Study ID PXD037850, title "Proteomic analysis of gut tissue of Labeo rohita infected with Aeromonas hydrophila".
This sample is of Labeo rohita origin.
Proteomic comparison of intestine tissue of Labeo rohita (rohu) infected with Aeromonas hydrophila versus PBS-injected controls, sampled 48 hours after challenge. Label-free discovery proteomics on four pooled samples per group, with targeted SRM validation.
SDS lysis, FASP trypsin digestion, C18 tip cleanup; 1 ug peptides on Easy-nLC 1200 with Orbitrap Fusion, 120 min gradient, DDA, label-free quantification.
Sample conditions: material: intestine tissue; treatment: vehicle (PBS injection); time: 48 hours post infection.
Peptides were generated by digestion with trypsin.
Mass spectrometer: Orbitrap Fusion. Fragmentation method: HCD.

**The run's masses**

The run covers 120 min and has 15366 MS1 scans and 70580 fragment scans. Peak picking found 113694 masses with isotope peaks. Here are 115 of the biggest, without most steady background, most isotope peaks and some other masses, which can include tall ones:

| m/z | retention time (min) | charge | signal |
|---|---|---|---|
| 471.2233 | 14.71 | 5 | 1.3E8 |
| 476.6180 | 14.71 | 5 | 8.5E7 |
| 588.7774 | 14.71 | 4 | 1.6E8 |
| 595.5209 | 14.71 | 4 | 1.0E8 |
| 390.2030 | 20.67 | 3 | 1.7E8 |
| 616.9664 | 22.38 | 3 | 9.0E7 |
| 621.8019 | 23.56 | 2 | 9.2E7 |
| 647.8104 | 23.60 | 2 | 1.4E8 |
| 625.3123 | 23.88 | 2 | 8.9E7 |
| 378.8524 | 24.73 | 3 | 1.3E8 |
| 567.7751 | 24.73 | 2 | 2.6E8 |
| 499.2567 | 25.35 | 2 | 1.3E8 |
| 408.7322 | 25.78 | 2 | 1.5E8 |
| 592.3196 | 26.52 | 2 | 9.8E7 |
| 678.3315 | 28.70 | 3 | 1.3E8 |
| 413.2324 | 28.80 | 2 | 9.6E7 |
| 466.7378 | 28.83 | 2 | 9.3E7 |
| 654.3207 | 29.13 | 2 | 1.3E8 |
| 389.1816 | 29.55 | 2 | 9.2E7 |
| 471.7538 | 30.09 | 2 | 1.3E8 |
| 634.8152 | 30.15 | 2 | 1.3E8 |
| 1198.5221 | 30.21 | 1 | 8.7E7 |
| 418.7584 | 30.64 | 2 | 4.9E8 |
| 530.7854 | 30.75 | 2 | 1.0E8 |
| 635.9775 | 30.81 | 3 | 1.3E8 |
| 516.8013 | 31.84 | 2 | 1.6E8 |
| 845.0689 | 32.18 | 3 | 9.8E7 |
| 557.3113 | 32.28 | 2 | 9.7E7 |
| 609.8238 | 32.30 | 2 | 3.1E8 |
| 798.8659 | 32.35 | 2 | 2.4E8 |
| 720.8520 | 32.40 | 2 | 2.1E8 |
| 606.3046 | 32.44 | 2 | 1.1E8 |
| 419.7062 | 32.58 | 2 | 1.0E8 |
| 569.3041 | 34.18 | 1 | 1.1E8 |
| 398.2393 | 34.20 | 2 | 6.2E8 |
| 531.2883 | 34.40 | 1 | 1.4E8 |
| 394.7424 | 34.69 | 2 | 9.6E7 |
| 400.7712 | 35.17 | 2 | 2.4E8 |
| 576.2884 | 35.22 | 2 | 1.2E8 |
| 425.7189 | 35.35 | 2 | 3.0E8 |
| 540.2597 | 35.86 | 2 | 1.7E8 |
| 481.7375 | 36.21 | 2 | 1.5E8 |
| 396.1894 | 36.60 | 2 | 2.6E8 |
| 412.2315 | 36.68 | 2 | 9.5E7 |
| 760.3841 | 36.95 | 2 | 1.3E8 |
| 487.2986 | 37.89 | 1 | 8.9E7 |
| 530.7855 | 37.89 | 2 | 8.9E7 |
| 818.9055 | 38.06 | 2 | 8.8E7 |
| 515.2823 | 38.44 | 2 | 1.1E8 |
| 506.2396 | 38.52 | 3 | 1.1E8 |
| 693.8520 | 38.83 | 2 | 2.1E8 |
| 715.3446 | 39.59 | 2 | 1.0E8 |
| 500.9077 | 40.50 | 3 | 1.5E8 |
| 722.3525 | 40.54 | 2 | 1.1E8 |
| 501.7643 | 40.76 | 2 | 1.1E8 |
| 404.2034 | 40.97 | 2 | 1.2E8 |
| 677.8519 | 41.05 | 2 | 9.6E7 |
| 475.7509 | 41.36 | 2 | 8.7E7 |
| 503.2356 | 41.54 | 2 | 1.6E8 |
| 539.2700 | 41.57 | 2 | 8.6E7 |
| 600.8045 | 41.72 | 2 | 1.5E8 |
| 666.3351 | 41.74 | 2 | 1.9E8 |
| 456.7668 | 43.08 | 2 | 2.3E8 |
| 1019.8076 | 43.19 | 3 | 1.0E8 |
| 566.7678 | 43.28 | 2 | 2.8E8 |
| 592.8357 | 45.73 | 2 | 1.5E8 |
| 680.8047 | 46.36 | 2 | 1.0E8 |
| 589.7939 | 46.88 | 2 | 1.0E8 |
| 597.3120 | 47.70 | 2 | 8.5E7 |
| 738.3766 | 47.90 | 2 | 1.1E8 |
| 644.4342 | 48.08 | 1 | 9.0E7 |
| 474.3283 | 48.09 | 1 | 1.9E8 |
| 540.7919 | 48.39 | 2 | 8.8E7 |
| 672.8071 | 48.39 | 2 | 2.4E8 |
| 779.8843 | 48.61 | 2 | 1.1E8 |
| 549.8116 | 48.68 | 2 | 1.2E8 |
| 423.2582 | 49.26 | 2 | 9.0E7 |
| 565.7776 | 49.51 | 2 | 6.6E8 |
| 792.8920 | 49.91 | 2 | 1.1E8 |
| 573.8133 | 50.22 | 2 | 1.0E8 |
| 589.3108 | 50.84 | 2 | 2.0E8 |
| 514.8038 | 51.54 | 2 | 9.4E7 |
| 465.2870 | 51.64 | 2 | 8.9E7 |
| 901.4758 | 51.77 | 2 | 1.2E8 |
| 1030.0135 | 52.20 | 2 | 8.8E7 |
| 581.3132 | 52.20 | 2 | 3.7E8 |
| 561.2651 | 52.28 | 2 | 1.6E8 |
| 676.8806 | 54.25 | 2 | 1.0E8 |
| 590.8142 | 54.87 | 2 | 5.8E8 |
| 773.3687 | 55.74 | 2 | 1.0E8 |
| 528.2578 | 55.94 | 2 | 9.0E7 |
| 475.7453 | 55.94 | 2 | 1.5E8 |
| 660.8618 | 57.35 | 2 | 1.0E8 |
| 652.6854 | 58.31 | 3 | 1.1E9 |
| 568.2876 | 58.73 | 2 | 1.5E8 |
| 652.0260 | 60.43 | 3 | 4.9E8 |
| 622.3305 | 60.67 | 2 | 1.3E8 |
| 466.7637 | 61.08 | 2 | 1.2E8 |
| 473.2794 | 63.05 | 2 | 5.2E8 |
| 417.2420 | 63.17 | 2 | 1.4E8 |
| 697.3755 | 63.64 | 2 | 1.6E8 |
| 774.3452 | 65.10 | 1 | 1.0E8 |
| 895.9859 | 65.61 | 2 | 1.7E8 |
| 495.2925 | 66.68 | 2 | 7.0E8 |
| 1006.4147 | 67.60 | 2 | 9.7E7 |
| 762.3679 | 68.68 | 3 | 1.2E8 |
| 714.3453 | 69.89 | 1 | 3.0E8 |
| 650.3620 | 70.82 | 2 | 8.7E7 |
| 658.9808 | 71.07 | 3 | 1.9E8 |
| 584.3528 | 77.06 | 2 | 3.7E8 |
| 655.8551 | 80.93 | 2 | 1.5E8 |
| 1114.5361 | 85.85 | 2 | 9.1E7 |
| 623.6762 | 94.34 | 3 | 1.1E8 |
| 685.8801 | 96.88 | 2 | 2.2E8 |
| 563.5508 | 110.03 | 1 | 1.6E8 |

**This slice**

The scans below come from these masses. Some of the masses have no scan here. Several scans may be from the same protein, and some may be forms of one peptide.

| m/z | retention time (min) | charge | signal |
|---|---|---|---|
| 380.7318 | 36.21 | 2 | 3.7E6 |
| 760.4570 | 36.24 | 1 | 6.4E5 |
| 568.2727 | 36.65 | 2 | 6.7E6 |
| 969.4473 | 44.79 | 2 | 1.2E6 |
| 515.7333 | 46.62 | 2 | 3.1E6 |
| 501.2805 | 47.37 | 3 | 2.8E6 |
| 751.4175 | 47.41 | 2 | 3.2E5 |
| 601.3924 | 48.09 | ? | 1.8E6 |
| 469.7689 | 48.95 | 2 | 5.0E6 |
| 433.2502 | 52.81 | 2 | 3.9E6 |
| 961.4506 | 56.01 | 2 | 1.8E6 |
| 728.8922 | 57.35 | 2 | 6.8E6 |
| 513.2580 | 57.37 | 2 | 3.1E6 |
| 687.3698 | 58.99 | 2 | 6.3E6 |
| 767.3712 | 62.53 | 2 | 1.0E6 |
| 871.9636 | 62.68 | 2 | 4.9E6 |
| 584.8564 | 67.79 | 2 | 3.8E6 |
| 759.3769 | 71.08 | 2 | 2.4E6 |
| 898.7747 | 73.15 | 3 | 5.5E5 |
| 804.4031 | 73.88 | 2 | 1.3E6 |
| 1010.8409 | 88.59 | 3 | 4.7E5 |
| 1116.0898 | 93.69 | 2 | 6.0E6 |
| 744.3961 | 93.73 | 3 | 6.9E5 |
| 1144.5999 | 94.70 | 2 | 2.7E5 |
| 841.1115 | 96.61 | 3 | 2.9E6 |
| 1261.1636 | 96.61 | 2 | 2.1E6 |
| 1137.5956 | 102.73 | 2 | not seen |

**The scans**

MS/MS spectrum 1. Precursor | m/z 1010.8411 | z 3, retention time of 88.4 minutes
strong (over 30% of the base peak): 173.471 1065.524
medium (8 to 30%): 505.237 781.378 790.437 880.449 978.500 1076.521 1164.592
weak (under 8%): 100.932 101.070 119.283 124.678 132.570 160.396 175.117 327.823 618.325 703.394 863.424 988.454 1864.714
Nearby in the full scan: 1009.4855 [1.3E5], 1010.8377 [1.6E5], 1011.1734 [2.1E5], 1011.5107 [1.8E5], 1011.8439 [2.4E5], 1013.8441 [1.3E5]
Interpreted peaks: 101.070: a1, 175.117: y1, 505.237: b4, 618.325: b5, 703.394: y6, 781.378: b6, 790.437: y7, 863.424: b7-NH3, 880.449: b7, 978.500: y9, 1065.524: y10, 1164.592: y11
Proposed sequence: QYNVIYVPVAGGASSMTQVSGMSTNTVLR (high, 90%)

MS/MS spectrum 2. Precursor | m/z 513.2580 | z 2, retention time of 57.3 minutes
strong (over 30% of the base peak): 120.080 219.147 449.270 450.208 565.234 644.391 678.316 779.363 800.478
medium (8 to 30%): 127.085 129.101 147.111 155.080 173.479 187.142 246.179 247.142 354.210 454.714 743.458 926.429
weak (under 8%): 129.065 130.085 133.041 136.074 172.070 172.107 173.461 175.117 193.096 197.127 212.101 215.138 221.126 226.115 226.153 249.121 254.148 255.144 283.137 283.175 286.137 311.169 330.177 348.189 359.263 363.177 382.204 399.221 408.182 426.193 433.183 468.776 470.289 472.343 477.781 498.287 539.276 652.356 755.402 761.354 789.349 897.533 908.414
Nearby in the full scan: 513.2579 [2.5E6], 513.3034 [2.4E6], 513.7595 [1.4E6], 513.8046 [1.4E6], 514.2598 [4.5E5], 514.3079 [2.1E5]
Interpreted peaks: 120.080: imm F, 175.117: y1, 187.142: internal TL-CO, 197.127: internal TL-H2O, 215.138: internal TL, 219.147: a2, 221.126: internal FT-CO, 247.142: b2, 249.121: internal FT, 330.177: b3-H2O, 348.189: b3, 363.177: y3, 433.183: y4-NH3, 450.208: y4, 454.714: y8-H2O++, 565.234: y5, 678.316: y6, 761.354: y7-H2O, 779.363: y7, 908.414: y8-H2O, 926.429: y8
Proposed sequence: VFTLDSGMR (very high, 99%)
Probably mixed in: AGPGVGDLIVK, 2+, precursor 513.30. Ions: 129.065: b2, 147.111: y1, 226.115: b3, 246.179: y2, 283.137: b4, 359.263: y3, 382.204: b5, 472.343: y4, 644.391: y6, 743.458: y7, 800.478: y8, 897.533: y9

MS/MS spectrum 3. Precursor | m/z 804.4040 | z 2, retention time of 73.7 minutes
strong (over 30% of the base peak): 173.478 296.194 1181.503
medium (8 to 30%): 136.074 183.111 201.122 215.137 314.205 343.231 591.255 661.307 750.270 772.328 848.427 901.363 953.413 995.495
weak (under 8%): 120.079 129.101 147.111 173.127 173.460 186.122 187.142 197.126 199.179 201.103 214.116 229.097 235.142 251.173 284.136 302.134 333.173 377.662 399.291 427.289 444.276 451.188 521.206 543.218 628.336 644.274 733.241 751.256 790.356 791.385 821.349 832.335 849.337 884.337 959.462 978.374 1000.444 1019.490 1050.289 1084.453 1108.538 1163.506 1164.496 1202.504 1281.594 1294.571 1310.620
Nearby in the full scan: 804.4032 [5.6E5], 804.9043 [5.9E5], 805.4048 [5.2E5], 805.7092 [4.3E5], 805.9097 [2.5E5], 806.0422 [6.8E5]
Interpreted peaks: 129.101: y1-H2O, 136.074: imm Y, 147.111: y1, 173.127: a2, 183.111: b2-H2O, 186.122: y2-H2O, 187.142: internal TL-CO, 197.126: internal TL-H2O, 201.103: internal PM-CO, 201.122: b2, 215.137: internal TL, 229.097: internal PM, 296.194: b3-H2O, 314.205: b3, 333.173: y3, 399.291: a4, 427.289: b4, 591.255: y10++, 661.307: y6, 750.270: internal PMYEND, 790.356: y7, 953.413: y8, 1084.453: y9, 1181.503: y10
Proposed sequence: VTLLPMYENDVEGK (very high, 99%)

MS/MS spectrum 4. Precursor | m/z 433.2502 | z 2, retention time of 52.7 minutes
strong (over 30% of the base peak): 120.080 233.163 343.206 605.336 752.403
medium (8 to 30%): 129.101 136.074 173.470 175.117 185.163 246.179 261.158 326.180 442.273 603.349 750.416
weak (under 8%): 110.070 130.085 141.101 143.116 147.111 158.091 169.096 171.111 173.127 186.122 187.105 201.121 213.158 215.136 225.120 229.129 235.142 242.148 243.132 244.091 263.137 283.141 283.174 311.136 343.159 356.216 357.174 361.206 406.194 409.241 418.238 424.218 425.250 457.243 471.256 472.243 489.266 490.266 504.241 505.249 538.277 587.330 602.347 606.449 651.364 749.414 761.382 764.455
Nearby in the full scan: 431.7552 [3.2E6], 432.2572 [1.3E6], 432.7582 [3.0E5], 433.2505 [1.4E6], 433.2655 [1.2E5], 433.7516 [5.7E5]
Interpreted peaks: 120.080: imm F, 136.074: imm Y, 141.101: internal PA-CO, 158.091: y1-NH3, 169.096: internal PA, 175.117: y1, 229.129: y2-NH3, 233.163: a2, 235.142: internal YV-CO, 261.158: b2, 263.137: internal YV, 283.141: internal FY-CO, 311.136: internal FY, 326.180: y3-NH3, 343.206: y3, 424.218: b3, 425.250: y4-NH3, 442.273: y4, 605.336: y5, 752.403: y6
Proposed sequence: IFYVPAR (very high, 99%)

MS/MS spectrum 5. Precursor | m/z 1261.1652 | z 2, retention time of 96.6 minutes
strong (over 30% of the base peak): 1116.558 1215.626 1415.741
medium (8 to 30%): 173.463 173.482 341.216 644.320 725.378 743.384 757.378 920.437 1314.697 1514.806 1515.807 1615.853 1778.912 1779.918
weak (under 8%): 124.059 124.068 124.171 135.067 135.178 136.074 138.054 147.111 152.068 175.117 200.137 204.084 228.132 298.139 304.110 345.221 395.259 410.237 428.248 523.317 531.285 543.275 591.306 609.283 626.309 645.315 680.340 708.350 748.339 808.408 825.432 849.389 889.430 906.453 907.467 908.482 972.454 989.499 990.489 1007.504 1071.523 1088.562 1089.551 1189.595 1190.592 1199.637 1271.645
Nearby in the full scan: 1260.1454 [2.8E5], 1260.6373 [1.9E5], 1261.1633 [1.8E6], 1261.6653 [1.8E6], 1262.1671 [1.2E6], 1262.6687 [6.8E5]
Interpreted peaks: 136.074: imm Y, 175.117: y1, 200.137: a2, 228.132: b2, 304.110: internal SDT, 341.216: b3, 345.221: y3, 395.259: internal VVPV, 410.237: b4-H2O, 428.248: b4, 531.285: y5, 543.275: b5, 626.309: b6-H2O, 644.320: b6, 725.378: b7-H2O, 743.384: b7, 757.378: y7, 889.430: b8-NH3, 906.453: b8, 920.437: y8, 1007.504: b9, 1088.562: b10-H2O, 1116.558: y10, 1189.595: b11-H2O, 1190.592: b11-NH3, 1215.626: y11, 1314.697: y12, 1415.741: y13, 1514.806: y14, 1515.807: y14 isotope, 1615.853: y15, 1778.912: y16, 1779.918: y16 isotope
Proposed sequence: NLLSDTVYTVTVVPVYPEGEGLR (very high, 99%)

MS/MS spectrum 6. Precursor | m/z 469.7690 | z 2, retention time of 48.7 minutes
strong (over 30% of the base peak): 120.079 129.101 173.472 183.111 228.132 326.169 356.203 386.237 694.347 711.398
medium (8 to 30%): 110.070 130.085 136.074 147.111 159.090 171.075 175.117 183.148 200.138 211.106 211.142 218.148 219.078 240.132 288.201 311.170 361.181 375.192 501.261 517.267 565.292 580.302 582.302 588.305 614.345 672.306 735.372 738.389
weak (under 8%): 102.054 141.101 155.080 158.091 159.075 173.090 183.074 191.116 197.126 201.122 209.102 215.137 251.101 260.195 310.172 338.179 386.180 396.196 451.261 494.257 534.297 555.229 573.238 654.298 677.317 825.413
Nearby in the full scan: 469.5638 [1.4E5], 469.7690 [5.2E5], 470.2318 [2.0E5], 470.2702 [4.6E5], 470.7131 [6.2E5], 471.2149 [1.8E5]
Interpreted peaks: 129.101: y1-H2O, 130.085: y1-NH3, 147.111: y1, 200.138: a2, 201.122: y2-NH3, 211.106: b2-NH3, 218.148: y2, 228.132: b2, 240.132: internal PAA, 326.169: internal PLD, 356.203: y7++, 386.237: y4, 494.257: internal PLDPA, 501.261: y5, 565.292: internal PLDPAA, 614.345: y6, 711.398: y7
Proposed sequence: LNPLDPAAK (very high, 99%)

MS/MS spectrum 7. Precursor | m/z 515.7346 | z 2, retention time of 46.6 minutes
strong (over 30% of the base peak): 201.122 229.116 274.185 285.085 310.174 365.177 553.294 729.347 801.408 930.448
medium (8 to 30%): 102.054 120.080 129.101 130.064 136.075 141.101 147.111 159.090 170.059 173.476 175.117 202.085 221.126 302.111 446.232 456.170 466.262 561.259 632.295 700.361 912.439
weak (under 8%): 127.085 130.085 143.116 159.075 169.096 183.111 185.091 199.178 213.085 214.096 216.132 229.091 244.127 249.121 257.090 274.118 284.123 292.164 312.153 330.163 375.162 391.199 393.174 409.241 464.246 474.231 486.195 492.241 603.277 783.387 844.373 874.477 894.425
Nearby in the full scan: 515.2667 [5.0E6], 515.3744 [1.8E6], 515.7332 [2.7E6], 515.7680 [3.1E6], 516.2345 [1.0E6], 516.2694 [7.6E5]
Interpreted peaks: 159.090: imm W, 175.117: y1, 274.118: a2, 274.185: y2, 284.123: internal DPA, 302.111: b2, 365.177: y7++, 446.232: y4, 456.170: internal PADGD, 561.259: y5, 632.295: y6, 729.347: y7, 844.373: y8
Proposed sequence: WDPADGDVR (very high, 99%)
Probably mixed in: VETFSGVYK, 2+, precursor 515.27. Ions: 147.111: y1, 229.116: b2, 310.174: y2, 330.163: b3, 409.241: y3, 466.262: y4, 553.294: y5, 700.361: y6, 801.408: y7, 930.448: y8

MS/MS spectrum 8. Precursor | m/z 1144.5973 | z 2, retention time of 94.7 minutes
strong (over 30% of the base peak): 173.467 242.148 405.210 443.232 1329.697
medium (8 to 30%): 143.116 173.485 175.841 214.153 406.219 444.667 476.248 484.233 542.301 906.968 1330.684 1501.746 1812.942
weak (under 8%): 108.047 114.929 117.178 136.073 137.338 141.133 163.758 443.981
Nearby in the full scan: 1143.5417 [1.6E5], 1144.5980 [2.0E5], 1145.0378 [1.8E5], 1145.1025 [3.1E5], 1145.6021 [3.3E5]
Interpreted peaks: 136.073: imm Y, 143.116: a1, 214.153: a2, 242.148: b2, 405.210: b3, 443.232: y4, 476.248: b4, 484.233: internal PLTGD, 542.301: y5, 906.968: y17++, 1329.697: y12, 1501.746: y14, 1812.942: y17
Proposed sequence: (cam)-IAYAPLTGDPITEFTVVPGNR (low, 40%)

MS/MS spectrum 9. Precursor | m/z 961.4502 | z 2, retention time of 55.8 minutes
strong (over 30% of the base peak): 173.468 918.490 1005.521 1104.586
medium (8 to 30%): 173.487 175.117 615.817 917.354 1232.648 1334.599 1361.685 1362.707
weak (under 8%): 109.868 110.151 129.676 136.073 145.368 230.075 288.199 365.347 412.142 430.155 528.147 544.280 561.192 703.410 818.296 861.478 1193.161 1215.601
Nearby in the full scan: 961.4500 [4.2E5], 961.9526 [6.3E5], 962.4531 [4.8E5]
Interpreted peaks: 175.117: y1, 288.199: y2, 412.142: b5-H2O, 430.155: b5, 544.280: y11-NH3++, 561.192: b6, 703.410: y6, 818.296: b8, 861.478: y8, 917.354: b9, 918.490: y9, 1005.521: y10, 1104.586: y11, 1215.601: y12-NH3, 1232.648: y12, 1361.685: y13
Proposed sequence: GGAEDMEQVSGGTTNTVLR (very high, 99%)

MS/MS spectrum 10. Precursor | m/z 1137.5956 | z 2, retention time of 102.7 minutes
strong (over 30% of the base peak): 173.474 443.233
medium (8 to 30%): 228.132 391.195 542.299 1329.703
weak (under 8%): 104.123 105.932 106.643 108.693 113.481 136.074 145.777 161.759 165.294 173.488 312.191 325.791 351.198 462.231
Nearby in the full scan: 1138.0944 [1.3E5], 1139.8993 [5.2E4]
Interpreted peaks: 136.074: imm Y, 228.132: b2, 312.191: internal PLT, 391.195: b3, 443.233: y4, 462.231: b4, 542.299: y5, 1329.703: y12
Proposed sequence: (carb)-IAYAPLTGDPITEFTVVPGNR (low, 40%)

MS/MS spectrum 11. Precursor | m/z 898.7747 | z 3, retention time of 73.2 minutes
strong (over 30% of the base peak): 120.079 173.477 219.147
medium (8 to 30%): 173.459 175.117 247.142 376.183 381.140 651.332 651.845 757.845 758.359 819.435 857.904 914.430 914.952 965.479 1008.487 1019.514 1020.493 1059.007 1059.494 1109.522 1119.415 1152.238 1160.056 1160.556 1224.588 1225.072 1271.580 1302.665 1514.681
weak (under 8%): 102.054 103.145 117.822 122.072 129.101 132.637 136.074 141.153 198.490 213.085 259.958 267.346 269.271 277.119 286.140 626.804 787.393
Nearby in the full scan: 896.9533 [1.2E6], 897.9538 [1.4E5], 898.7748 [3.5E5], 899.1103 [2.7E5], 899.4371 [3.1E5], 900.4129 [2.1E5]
Interpreted peaks: 102.054: imm E, 120.079: imm F, 129.101: y1-H2O, 136.074: imm Y, 219.147: a2, 247.142: b2, 376.183: b3, 757.845: y13++, 819.435: y7, 857.904: y15++, 914.430: y16++, 1008.487: y18++, 1019.514: y9, 1059.007: y19++, 1109.522: y20++, 1160.056: y21++, 1160.556: y21++ isotope, 1224.588: y22++, 1271.580: y11, 1514.681: y13
Proposed sequence: VFETTTSTISIGWDHAEGPVQQYK (high, 90%)

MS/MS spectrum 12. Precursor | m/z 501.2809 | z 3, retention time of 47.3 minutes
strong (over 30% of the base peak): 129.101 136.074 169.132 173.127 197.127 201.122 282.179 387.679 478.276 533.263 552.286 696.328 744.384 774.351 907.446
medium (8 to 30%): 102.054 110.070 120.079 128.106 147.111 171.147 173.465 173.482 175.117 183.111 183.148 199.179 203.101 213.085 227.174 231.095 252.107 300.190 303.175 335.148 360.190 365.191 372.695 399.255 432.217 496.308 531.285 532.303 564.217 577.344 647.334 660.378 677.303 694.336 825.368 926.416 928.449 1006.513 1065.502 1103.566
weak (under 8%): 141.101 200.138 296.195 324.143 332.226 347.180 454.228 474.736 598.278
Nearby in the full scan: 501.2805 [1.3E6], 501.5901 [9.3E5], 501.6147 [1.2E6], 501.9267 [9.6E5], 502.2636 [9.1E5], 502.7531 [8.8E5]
Interpreted peaks: 102.054: imm E, 129.101: y1-H2O, 136.074: imm Y, 147.111: y1, 169.132: internal VP-CO, 173.127: a2, 183.111: b2-H2O, 197.127: internal VP, 201.122: b2, 213.085: internal PD, 282.179: b3-H2O, 296.195: internal VVP, 300.190: b3, 332.226: y3, 360.190: internal PVY, 372.695: y7++, 399.255: b4, 454.228: y8++, 496.308: b5, 532.303: y5, 552.286: y10++, 598.278: internal PDAEGK, 647.334: y6, 744.384: y7, 907.446: y8, 1006.513: y9, 1103.566: y10
Proposed sequence: VTVVPVYPDAEGKK (very high, 99%)

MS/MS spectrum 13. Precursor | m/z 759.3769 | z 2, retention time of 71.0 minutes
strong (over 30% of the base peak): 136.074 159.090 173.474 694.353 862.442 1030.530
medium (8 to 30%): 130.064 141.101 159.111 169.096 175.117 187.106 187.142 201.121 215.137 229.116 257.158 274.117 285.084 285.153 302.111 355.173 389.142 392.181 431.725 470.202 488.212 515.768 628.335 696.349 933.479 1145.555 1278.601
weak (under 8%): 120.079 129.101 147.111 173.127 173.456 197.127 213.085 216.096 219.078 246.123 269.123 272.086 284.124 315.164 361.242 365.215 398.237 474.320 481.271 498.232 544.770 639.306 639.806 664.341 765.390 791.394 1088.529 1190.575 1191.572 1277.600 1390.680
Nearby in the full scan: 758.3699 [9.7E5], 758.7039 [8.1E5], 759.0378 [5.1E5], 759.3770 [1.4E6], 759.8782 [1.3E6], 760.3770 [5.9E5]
Interpreted peaks: 129.101: y1-H2O, 136.074: imm Y, 147.111: y1, 159.090: imm W, 159.111: a2, 169.096: b2-H2O, 187.106: b2, 197.127: internal PV, 213.085: internal DP, 246.123: internal SW-CO, 274.117: internal SW, 284.124: internal DPA, 302.111: internal WD, 355.173: b3-H2O, 365.215: internal PAPV, 389.142: internal SWD, 431.725: y8++, 470.202: b4-H2O, 488.212: b4, 498.232: y4, 515.768: y10++, 694.353: y6, 765.390: y7, 862.442: y8, 933.479: y9, 1030.530: y10, 1145.555: y11
Proposed sequence: VSWDPAPAPVMGYK (very high, 99%)

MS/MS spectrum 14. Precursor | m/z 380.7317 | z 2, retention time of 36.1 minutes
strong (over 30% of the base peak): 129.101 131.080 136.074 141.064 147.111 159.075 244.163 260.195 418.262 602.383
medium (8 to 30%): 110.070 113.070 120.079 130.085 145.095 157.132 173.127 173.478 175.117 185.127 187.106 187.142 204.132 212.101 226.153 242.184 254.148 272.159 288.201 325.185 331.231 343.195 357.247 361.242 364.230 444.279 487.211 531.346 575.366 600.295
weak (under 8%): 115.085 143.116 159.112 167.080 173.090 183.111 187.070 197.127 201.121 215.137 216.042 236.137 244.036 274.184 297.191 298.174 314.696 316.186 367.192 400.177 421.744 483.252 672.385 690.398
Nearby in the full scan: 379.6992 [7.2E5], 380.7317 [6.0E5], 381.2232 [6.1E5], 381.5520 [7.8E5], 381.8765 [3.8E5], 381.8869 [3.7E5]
Interpreted peaks: 129.101: y1-H2O, 130.085: y1-NH3, 131.080: a2, 141.064: b2-H2O, 145.095: internal TA-CO, 147.111: y1, 157.132: internal AL-CO, 159.075: b2, 173.090: internal TA, 185.127: internal AL, 201.121: y4-NH3++, 212.101: b3-H2O, 242.184: y2-H2O, 254.148: internal ALS-H2O, 260.195: y2, 272.159: internal ALS, 325.185: b4-H2O, 331.231: y3, 343.195: b4, 418.262: y4, 483.252: b6-H2O, 531.346: y5, 602.383: y6
Proposed sequence: GTALSALK (very high, 99%)

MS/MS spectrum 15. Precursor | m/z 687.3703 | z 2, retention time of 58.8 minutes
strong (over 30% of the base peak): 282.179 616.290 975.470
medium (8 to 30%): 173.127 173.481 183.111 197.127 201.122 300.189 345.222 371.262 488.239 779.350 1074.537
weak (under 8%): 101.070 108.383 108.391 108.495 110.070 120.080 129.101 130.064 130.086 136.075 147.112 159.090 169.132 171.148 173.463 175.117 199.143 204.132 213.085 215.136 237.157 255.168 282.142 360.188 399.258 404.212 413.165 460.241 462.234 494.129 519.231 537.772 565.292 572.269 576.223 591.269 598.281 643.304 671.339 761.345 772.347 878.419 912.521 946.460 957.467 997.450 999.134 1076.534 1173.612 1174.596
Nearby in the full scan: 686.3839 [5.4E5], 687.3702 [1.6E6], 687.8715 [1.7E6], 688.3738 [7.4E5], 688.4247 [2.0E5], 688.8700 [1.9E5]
Relative to scan 12, this peptide measures about 128.09 Da lighter. Shared peaks include that scan's b2, b3, b4 and y1. Moved by the same mass: that scan's y3 to 204.132 (y2 here), y5 to 404.212 (y4 here), y7 to 616.290 (y6 here), y8 to 779.350 (y7 here), y9 to 878.419 (y8 here).
Interpreted peaks: 129.101: y1-H2O, 130.086: y1-NH3, 136.075: imm Y, 147.112: y1, 169.132: internal VP-CO, 171.148: internal VV-CO, 173.127: a2, 183.111: b2-H2O, 197.127: internal VP, 199.143: internal VV, 201.122: b2, 204.132: y2, 213.085: internal PD, 282.179: b3-H2O, 300.189: b3, 360.188: internal PVY, 371.262: a4, 399.258: b4, 404.212: y4, 413.165: internal PDAE, 488.239: y9++, 537.772: y10++, 572.269: internal PVYPD, 598.281: y6-H2O, 616.290: y6, 643.304: internal PVYPDA, 761.345: y7-H2O, 779.350: y7, 878.419: y8, 957.467: y9-H2O, 975.470: y9, 1074.537: y10, 1173.612: y11
Proposed sequence: VTVVPVYPDAEGK (very high, 99%)

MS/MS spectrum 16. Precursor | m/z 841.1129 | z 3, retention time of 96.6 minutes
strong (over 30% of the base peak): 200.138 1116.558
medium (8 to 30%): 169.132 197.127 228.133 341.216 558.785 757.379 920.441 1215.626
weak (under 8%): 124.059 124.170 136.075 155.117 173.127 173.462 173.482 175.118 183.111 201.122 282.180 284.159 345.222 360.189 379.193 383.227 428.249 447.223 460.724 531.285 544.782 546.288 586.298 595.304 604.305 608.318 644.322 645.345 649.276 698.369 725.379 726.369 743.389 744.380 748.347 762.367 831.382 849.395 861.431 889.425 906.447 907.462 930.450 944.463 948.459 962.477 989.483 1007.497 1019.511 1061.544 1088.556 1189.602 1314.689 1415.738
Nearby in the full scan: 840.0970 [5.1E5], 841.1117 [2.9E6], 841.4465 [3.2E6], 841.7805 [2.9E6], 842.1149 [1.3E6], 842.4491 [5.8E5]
The same neutral mass as scan 5, in a different charge state and at about the same time. Recurring here: that scan's y3, y5, y7, y8, y10, y11, y12 and y13.
Interpreted peaks: 136.075: imm Y, 169.132: internal VP-CO, 173.127: internal LS-CO, 175.118: y1, 183.111: internal LS-H2O, 197.127: internal VP, 200.138: a2, 201.122: internal LS, 228.133: b2, 341.216: b3, 345.222: y3, 360.189: internal PVY, 379.193: y7++, 428.249: b4, 460.724: y8++, 531.285: y5, 558.785: y10++, 608.318: y11++, 644.322: b6, 725.379: b7-H2O, 726.369: b7-NH3, 743.389: b7, 757.379: y7, 889.425: b8-NH3, 906.447: b8, 920.441: y8, 989.483: b9-H2O, 1007.497: b9, 1019.511: y9, 1088.556: b10-H2O, 1116.558: y10, 1189.602: b11-H2O, 1215.626: y11, 1314.689: y12, 1415.738: y13
Proposed sequence: NLLSDTVYTVTVVPVYPEGEGLR (very high, 99%)

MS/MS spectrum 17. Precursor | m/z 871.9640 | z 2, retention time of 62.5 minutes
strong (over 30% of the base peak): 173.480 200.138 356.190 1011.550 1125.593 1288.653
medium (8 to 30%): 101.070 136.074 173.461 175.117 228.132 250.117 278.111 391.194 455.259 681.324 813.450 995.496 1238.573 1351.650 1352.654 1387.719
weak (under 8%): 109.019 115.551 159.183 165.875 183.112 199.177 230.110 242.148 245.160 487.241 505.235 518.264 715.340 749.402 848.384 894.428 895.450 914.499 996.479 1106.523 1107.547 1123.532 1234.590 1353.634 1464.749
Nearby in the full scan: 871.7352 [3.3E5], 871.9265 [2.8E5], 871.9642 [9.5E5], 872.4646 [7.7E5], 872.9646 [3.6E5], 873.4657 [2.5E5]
Interpreted peaks: 101.070: imm Q, 136.074: imm Y, 175.117: y1, 200.138: a2, 228.132: b2, 242.148: internal IQ, 356.190: b3, 455.259: b4, 505.235: internal QVYN, 715.340: b6-NH3, 813.450: y7, 914.499: y8, 1011.550: y9, 1125.593: y10, 1288.653: y11, 1387.719: y12
Proposed sequence: NIQVYNPTPNTLNVR (very high, 99%)
Probably mixed in: NYILDQTNVYGSAQR, 2+, precursor 871.43. Ions: 278.111: b2, 391.194: b3, 518.264: y5, 681.324: y6, 1123.532: y10, 1238.573: y11, 1351.650: y12

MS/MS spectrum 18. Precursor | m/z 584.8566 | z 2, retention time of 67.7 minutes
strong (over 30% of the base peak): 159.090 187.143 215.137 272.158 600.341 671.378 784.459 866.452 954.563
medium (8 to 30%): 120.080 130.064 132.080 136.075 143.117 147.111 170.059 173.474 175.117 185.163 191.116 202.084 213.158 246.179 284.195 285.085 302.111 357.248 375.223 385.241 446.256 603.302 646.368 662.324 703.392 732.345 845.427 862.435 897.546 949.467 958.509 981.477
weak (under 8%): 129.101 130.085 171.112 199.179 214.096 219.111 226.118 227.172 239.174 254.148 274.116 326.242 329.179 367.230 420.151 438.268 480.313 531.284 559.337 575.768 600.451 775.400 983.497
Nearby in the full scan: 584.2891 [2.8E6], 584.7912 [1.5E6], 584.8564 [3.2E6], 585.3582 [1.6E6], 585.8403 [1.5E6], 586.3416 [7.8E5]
Interpreted peaks: 143.117: internal LG-CO, 171.112: internal LG, 175.117: y1, 187.143: a2, 199.179: internal LL-CO, 215.137: b2, 226.118: internal PQ, 227.172: internal LL, 254.148: b3-H2O, 272.158: b3, 284.195: internal LGL, 329.179: internal QSL, 357.248: a4, 367.230: b4-H2O, 385.241: b4, 480.313: b5-H2O, 600.341: y5, 671.378: y6, 784.459: y7, 897.546: y8, 954.563: y9
Proposed sequence: TLGLLAPQSLR (very high, 99%)
Probably mixed in: LVILEGELER, 2+, precursor 585.84. Ions: 213.158: b2, 326.242: b3, 603.302: y5, 732.345: y6, 845.427: y7, 958.509: y8

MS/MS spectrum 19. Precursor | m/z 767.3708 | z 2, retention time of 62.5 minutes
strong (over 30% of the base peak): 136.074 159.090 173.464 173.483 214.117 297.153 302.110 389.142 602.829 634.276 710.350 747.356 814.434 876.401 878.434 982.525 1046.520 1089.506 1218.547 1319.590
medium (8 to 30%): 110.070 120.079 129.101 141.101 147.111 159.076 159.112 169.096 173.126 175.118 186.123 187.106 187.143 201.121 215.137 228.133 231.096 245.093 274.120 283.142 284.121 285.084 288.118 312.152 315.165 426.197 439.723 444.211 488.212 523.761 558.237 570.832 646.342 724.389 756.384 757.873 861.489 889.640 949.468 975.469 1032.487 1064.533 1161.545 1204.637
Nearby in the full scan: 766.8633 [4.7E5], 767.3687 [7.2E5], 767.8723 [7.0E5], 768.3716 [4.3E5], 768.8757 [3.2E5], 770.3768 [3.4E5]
Relative to scan 13, the neutral mass is about 15.99 Da heavier. Shared peaks include that scan's b2, b4 and y1. Moved by the same mass, divided by the ion's charge: that scan's y6 to 710.350, y8 to 878.434, y8++ to 439.723, y9 to 949.468, y10 to 1046.520.
Interpreted peaks: 129.101: y1-H2O, 136.074: imm Y, 147.111: y1, 159.090: imm W, 159.112: a2, 169.096: b2-H2O, 187.106: b2, 284.121: internal DPA, 389.142: internal SWD, 439.723: y8++, 488.212: b4, 523.761: y10++, 710.350: y6, 814.434: y8-CH4SO, 878.434: y8, 949.468: y9, 982.525: y10-CH4SO, 1046.520: y10, 1161.545: y11
Proposed sequence: VSWDPAPAPVM(ox)GYK (very high, 99%)

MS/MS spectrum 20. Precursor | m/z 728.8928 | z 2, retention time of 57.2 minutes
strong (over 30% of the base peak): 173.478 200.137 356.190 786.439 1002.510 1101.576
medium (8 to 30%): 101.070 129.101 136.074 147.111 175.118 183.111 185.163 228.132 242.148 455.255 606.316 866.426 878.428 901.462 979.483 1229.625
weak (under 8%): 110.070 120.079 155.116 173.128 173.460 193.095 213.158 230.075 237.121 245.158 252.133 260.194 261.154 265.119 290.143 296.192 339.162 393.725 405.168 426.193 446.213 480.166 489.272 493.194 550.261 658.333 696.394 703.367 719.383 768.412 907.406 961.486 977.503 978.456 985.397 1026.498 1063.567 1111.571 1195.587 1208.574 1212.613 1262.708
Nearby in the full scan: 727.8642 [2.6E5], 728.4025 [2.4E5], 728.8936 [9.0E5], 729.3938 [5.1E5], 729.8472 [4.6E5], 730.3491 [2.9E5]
Interpreted peaks: 101.070: imm Q, 175.118: y1, 200.137: a2, 228.132: b2, 242.148: internal LQ, 339.162: b3-NH3, 356.190: b3, 393.725: y7++, 455.255: b4, 489.272: y4, 606.316: y11-H2O++, 786.439: y7, 901.462: y8, 1002.510: y9, 1101.576: y10, 1212.613: y11-NH3, 1229.625: y11
Proposed sequence: NLQVTDPTVNSLR (very high, 99%)
Probably mixed in: YSNDLYELQASR, 2+, precursor 729.85. Ions: 480.166: b4, 703.367: y6, 866.426: y7, 1208.574: y10

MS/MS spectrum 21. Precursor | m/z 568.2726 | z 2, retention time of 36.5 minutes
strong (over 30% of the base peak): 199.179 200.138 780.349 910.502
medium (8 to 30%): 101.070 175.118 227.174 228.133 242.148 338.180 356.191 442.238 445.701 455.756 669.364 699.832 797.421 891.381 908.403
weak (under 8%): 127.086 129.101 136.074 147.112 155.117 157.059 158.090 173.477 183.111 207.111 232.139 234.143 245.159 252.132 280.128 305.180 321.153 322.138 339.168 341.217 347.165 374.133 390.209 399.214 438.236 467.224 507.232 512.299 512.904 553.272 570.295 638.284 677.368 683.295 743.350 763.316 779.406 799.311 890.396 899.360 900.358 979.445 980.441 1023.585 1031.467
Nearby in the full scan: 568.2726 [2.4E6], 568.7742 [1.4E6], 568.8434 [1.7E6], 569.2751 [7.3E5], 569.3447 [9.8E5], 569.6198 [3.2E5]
Interpreted peaks: 101.070: imm Q, 136.074: imm Y, 158.090: y1-NH3, 175.118: y1, 200.138: a2, 228.133: b2, 242.148: internal LQ, 321.153: y2-NH3, 338.180: y2, 356.191: b3, 445.701: y7-H2O++, 467.224: y3, 683.295: y5, 763.316: y6-NH3, 780.349: y6, 890.396: y7-H2O, 891.381: y7-NH3, 908.403: y7
Proposed sequence: NLQPDTEYR (very high, 99%)

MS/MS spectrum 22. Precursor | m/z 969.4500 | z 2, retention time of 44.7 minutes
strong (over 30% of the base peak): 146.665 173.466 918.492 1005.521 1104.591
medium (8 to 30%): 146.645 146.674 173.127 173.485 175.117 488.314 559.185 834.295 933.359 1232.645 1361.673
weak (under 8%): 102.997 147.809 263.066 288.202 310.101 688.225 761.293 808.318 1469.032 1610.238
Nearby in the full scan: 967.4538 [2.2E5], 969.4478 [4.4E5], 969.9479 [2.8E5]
Relative to scan 9, the neutral mass is about 16.00 Da heavier. Shared peaks include that scan's y1, y2, y9, y10, y11, y12 and y13. Moved by the same mass: scan 9's b8 to 834.295, b9 to 933.359.
Interpreted peaks: 175.117: y1, 263.066: internal DM(ox), 288.202: y2, 488.314: y4, 559.185: b6-H2O, 688.225: b7-H2O, 834.295: b8, 918.492: y9, 933.359: b9, 1005.521: y10, 1104.591: y11, 1232.645: y12, 1361.673: y13
Proposed sequence: GGAEDM(ox)EQVSGGTTNTVLR (high, 90%)

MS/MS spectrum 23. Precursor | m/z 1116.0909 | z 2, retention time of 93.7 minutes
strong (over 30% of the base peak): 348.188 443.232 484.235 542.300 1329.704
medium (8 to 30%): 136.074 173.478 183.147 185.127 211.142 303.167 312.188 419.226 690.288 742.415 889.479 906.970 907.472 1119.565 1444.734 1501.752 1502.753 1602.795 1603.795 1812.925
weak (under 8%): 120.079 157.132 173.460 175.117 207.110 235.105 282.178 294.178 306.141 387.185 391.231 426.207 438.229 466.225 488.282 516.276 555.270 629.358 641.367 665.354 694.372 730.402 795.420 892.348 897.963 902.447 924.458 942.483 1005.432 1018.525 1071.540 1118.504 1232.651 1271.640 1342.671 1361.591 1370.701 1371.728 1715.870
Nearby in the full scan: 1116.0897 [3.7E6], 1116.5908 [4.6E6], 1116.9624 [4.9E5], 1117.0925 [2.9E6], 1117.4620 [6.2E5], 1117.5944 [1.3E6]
Interpreted peaks: 120.079: imm F, 136.074: imm Y, 157.132: a2, 175.117: y1, 183.147: internal PL-CO, 185.127: b2, 207.110: internal AY-CO, 211.142: internal PL, 235.105: internal AY, 282.178: internal APL, 294.178: internal PLT-H2O, 306.141: internal AYA, 312.188: internal PLT, 348.188: b3, 387.185: internal LTGD, 391.231: a4, 419.226: b4, 426.207: y4-NH3, 443.232: y4, 484.235: internal PLTGD, 488.282: a5, 516.276: b5, 542.300: y5, 629.358: b6, 641.367: y6, 665.354: y12++, 730.402: b7, 742.415: y7, 889.479: y8, 897.963: y17-H2O++, 902.447: b9, 906.970: y17++, 907.472: y17++ isotope, 942.483: y18++, 1018.525: y9, 1119.565: y10, 1232.651: y11, 1329.704: y12, 1342.671: b13, 1444.734: y13, 1501.752: y14, 1502.753: y14 isotope, 1602.795: y15, 1603.795: y15 isotope, 1715.870: y16, 1812.925: y17
Proposed sequence: IAYAPLTGDPITEFTVVPGNR (very high, 99%)
Probably mixed in: GYFDEEMNEILSDPDDDTK, 2+, precursor 1116.96. Ions: 690.288: y6, 892.348: y8, 1005.432: y9, 1118.504: y10, 1361.591: y12

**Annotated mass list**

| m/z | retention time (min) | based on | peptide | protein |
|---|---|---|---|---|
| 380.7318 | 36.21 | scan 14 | GTALSALK | Collagen alpha-1(XII) chain (A0A498NK49) |
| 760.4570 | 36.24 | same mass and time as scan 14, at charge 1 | GTALSALK | Collagen alpha-1(XII) chain (A0A498NK49) |
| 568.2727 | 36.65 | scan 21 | NLQPDTEYR | Collagen alpha-1(XII) chain (A0A498NK49) |
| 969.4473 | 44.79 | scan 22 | GGAEDM(ox)EQVSGGTTNTVLR | Collagen alpha-1(XII) chain (A0A498NK49) |
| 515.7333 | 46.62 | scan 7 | WDPADGDVR | Collagen alpha-1(XII) chain (A0A498NK49) |
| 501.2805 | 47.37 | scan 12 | VTVVPVYPDAEGKK | Collagen alpha-1(XII) chain (A0A498NK49) |
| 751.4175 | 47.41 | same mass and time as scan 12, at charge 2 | VTVVPVYPDAEGKK | Collagen alpha-1(XII) chain (A0A498NK49) |
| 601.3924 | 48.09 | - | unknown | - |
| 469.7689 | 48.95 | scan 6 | LNPLDPAAK | Collagen alpha-1(XII) chain (A0A498NK49) |
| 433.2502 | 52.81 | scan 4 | IFYVPAR | Collagen alpha-1(XII) chain (A0A498NK49) |
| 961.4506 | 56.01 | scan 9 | GGAEDMEQVSGGTTNTVLR | Collagen alpha-1(XII) chain (A0A498NK49) |
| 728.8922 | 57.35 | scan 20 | NLQVTDPTVNSLR | Collagen alpha-1(XII) chain (A0A498NK49) |
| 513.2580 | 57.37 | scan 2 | VFTLDSGMR | Collagen alpha-1(XII) chain (A0A498NK49) |
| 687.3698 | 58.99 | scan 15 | VTVVPVYPDAEGK | Collagen alpha-1(XII) chain (A0A498NK49) |
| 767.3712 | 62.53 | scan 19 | VSWDPAPAPVM(ox)GYK | Collagen alpha-1(XII) chain (A0A498NK49) |
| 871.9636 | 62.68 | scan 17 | NIQVYNPTPNTLNVR | Collagen alpha-1(XII) chain (A0A498NK49) |
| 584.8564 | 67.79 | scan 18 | TLGLLAPQSLR | Collagen alpha-1(XII) chain (A0A498NK49) |
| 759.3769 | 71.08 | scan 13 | VSWDPAPAPVMGYK | Collagen alpha-1(XII) chain (A0A498NK49) |
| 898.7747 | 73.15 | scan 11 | VFETTTSTISIGWDHAEGPVQQYK | Collagen alpha-1(XII) chain (A0A498NK49) |
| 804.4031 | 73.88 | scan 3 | VTLLPMYENDVEGK | Collagen alpha-1(XII) chain (A0A498NK49) |
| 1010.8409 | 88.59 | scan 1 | QYNVIYVPVAGGASSMTQVSGMSTNTVLR | Collagen alpha-1(XII) chain (A0A498NK49) |
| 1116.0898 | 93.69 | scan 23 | IAYAPLTGDPITEFTVVPGNR | Collagen alpha-1(XII) chain (A0A498NK49) |
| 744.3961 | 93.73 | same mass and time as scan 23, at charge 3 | IAYAPLTGDPITEFTVVPGNR | Collagen alpha-1(XII) chain (A0A498NK49) |
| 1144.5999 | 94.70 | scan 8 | (cam)-IAYAPLTGDPITEFTVVPGNR (only a guess) | Collagen alpha-1(XII) chain (A0A498NK49), if the peptide is right |
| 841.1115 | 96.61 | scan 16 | NLLSDTVYTVTVVPVYPEGEGLR | Collagen alpha-1(XII) chain (A0A498NK49) |
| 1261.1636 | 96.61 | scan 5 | NLLSDTVYTVTVVPVYPEGEGLR | Collagen alpha-1(XII) chain (A0A498NK49) |
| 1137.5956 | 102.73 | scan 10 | (carb)-IAYAPLTGDPITEFTVVPGNR (only a guess) | Collagen alpha-1(XII) chain (A0A498NK49), if the peptide is right |

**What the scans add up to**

- Scans 1, 2, 3, 4, 5, 6, 7, 9, 11, 12, 13, 14, 15, 16, 17, 18, 19, 20, 21, 22 and 23: 18 peptides of Collagen alpha-1(XII) chain (ROHU_016329, A0A498NK49). These scans cover residues 3284-3297, 3313-3325, 3328-3388, 3430-3478, 3493-3507, 3587-3631, 3667-3677, 3688-3701, 3791-3799, 3941-3948 and 3970-3978 of its 4626 residues. Scans 8 and 10 may belong here too.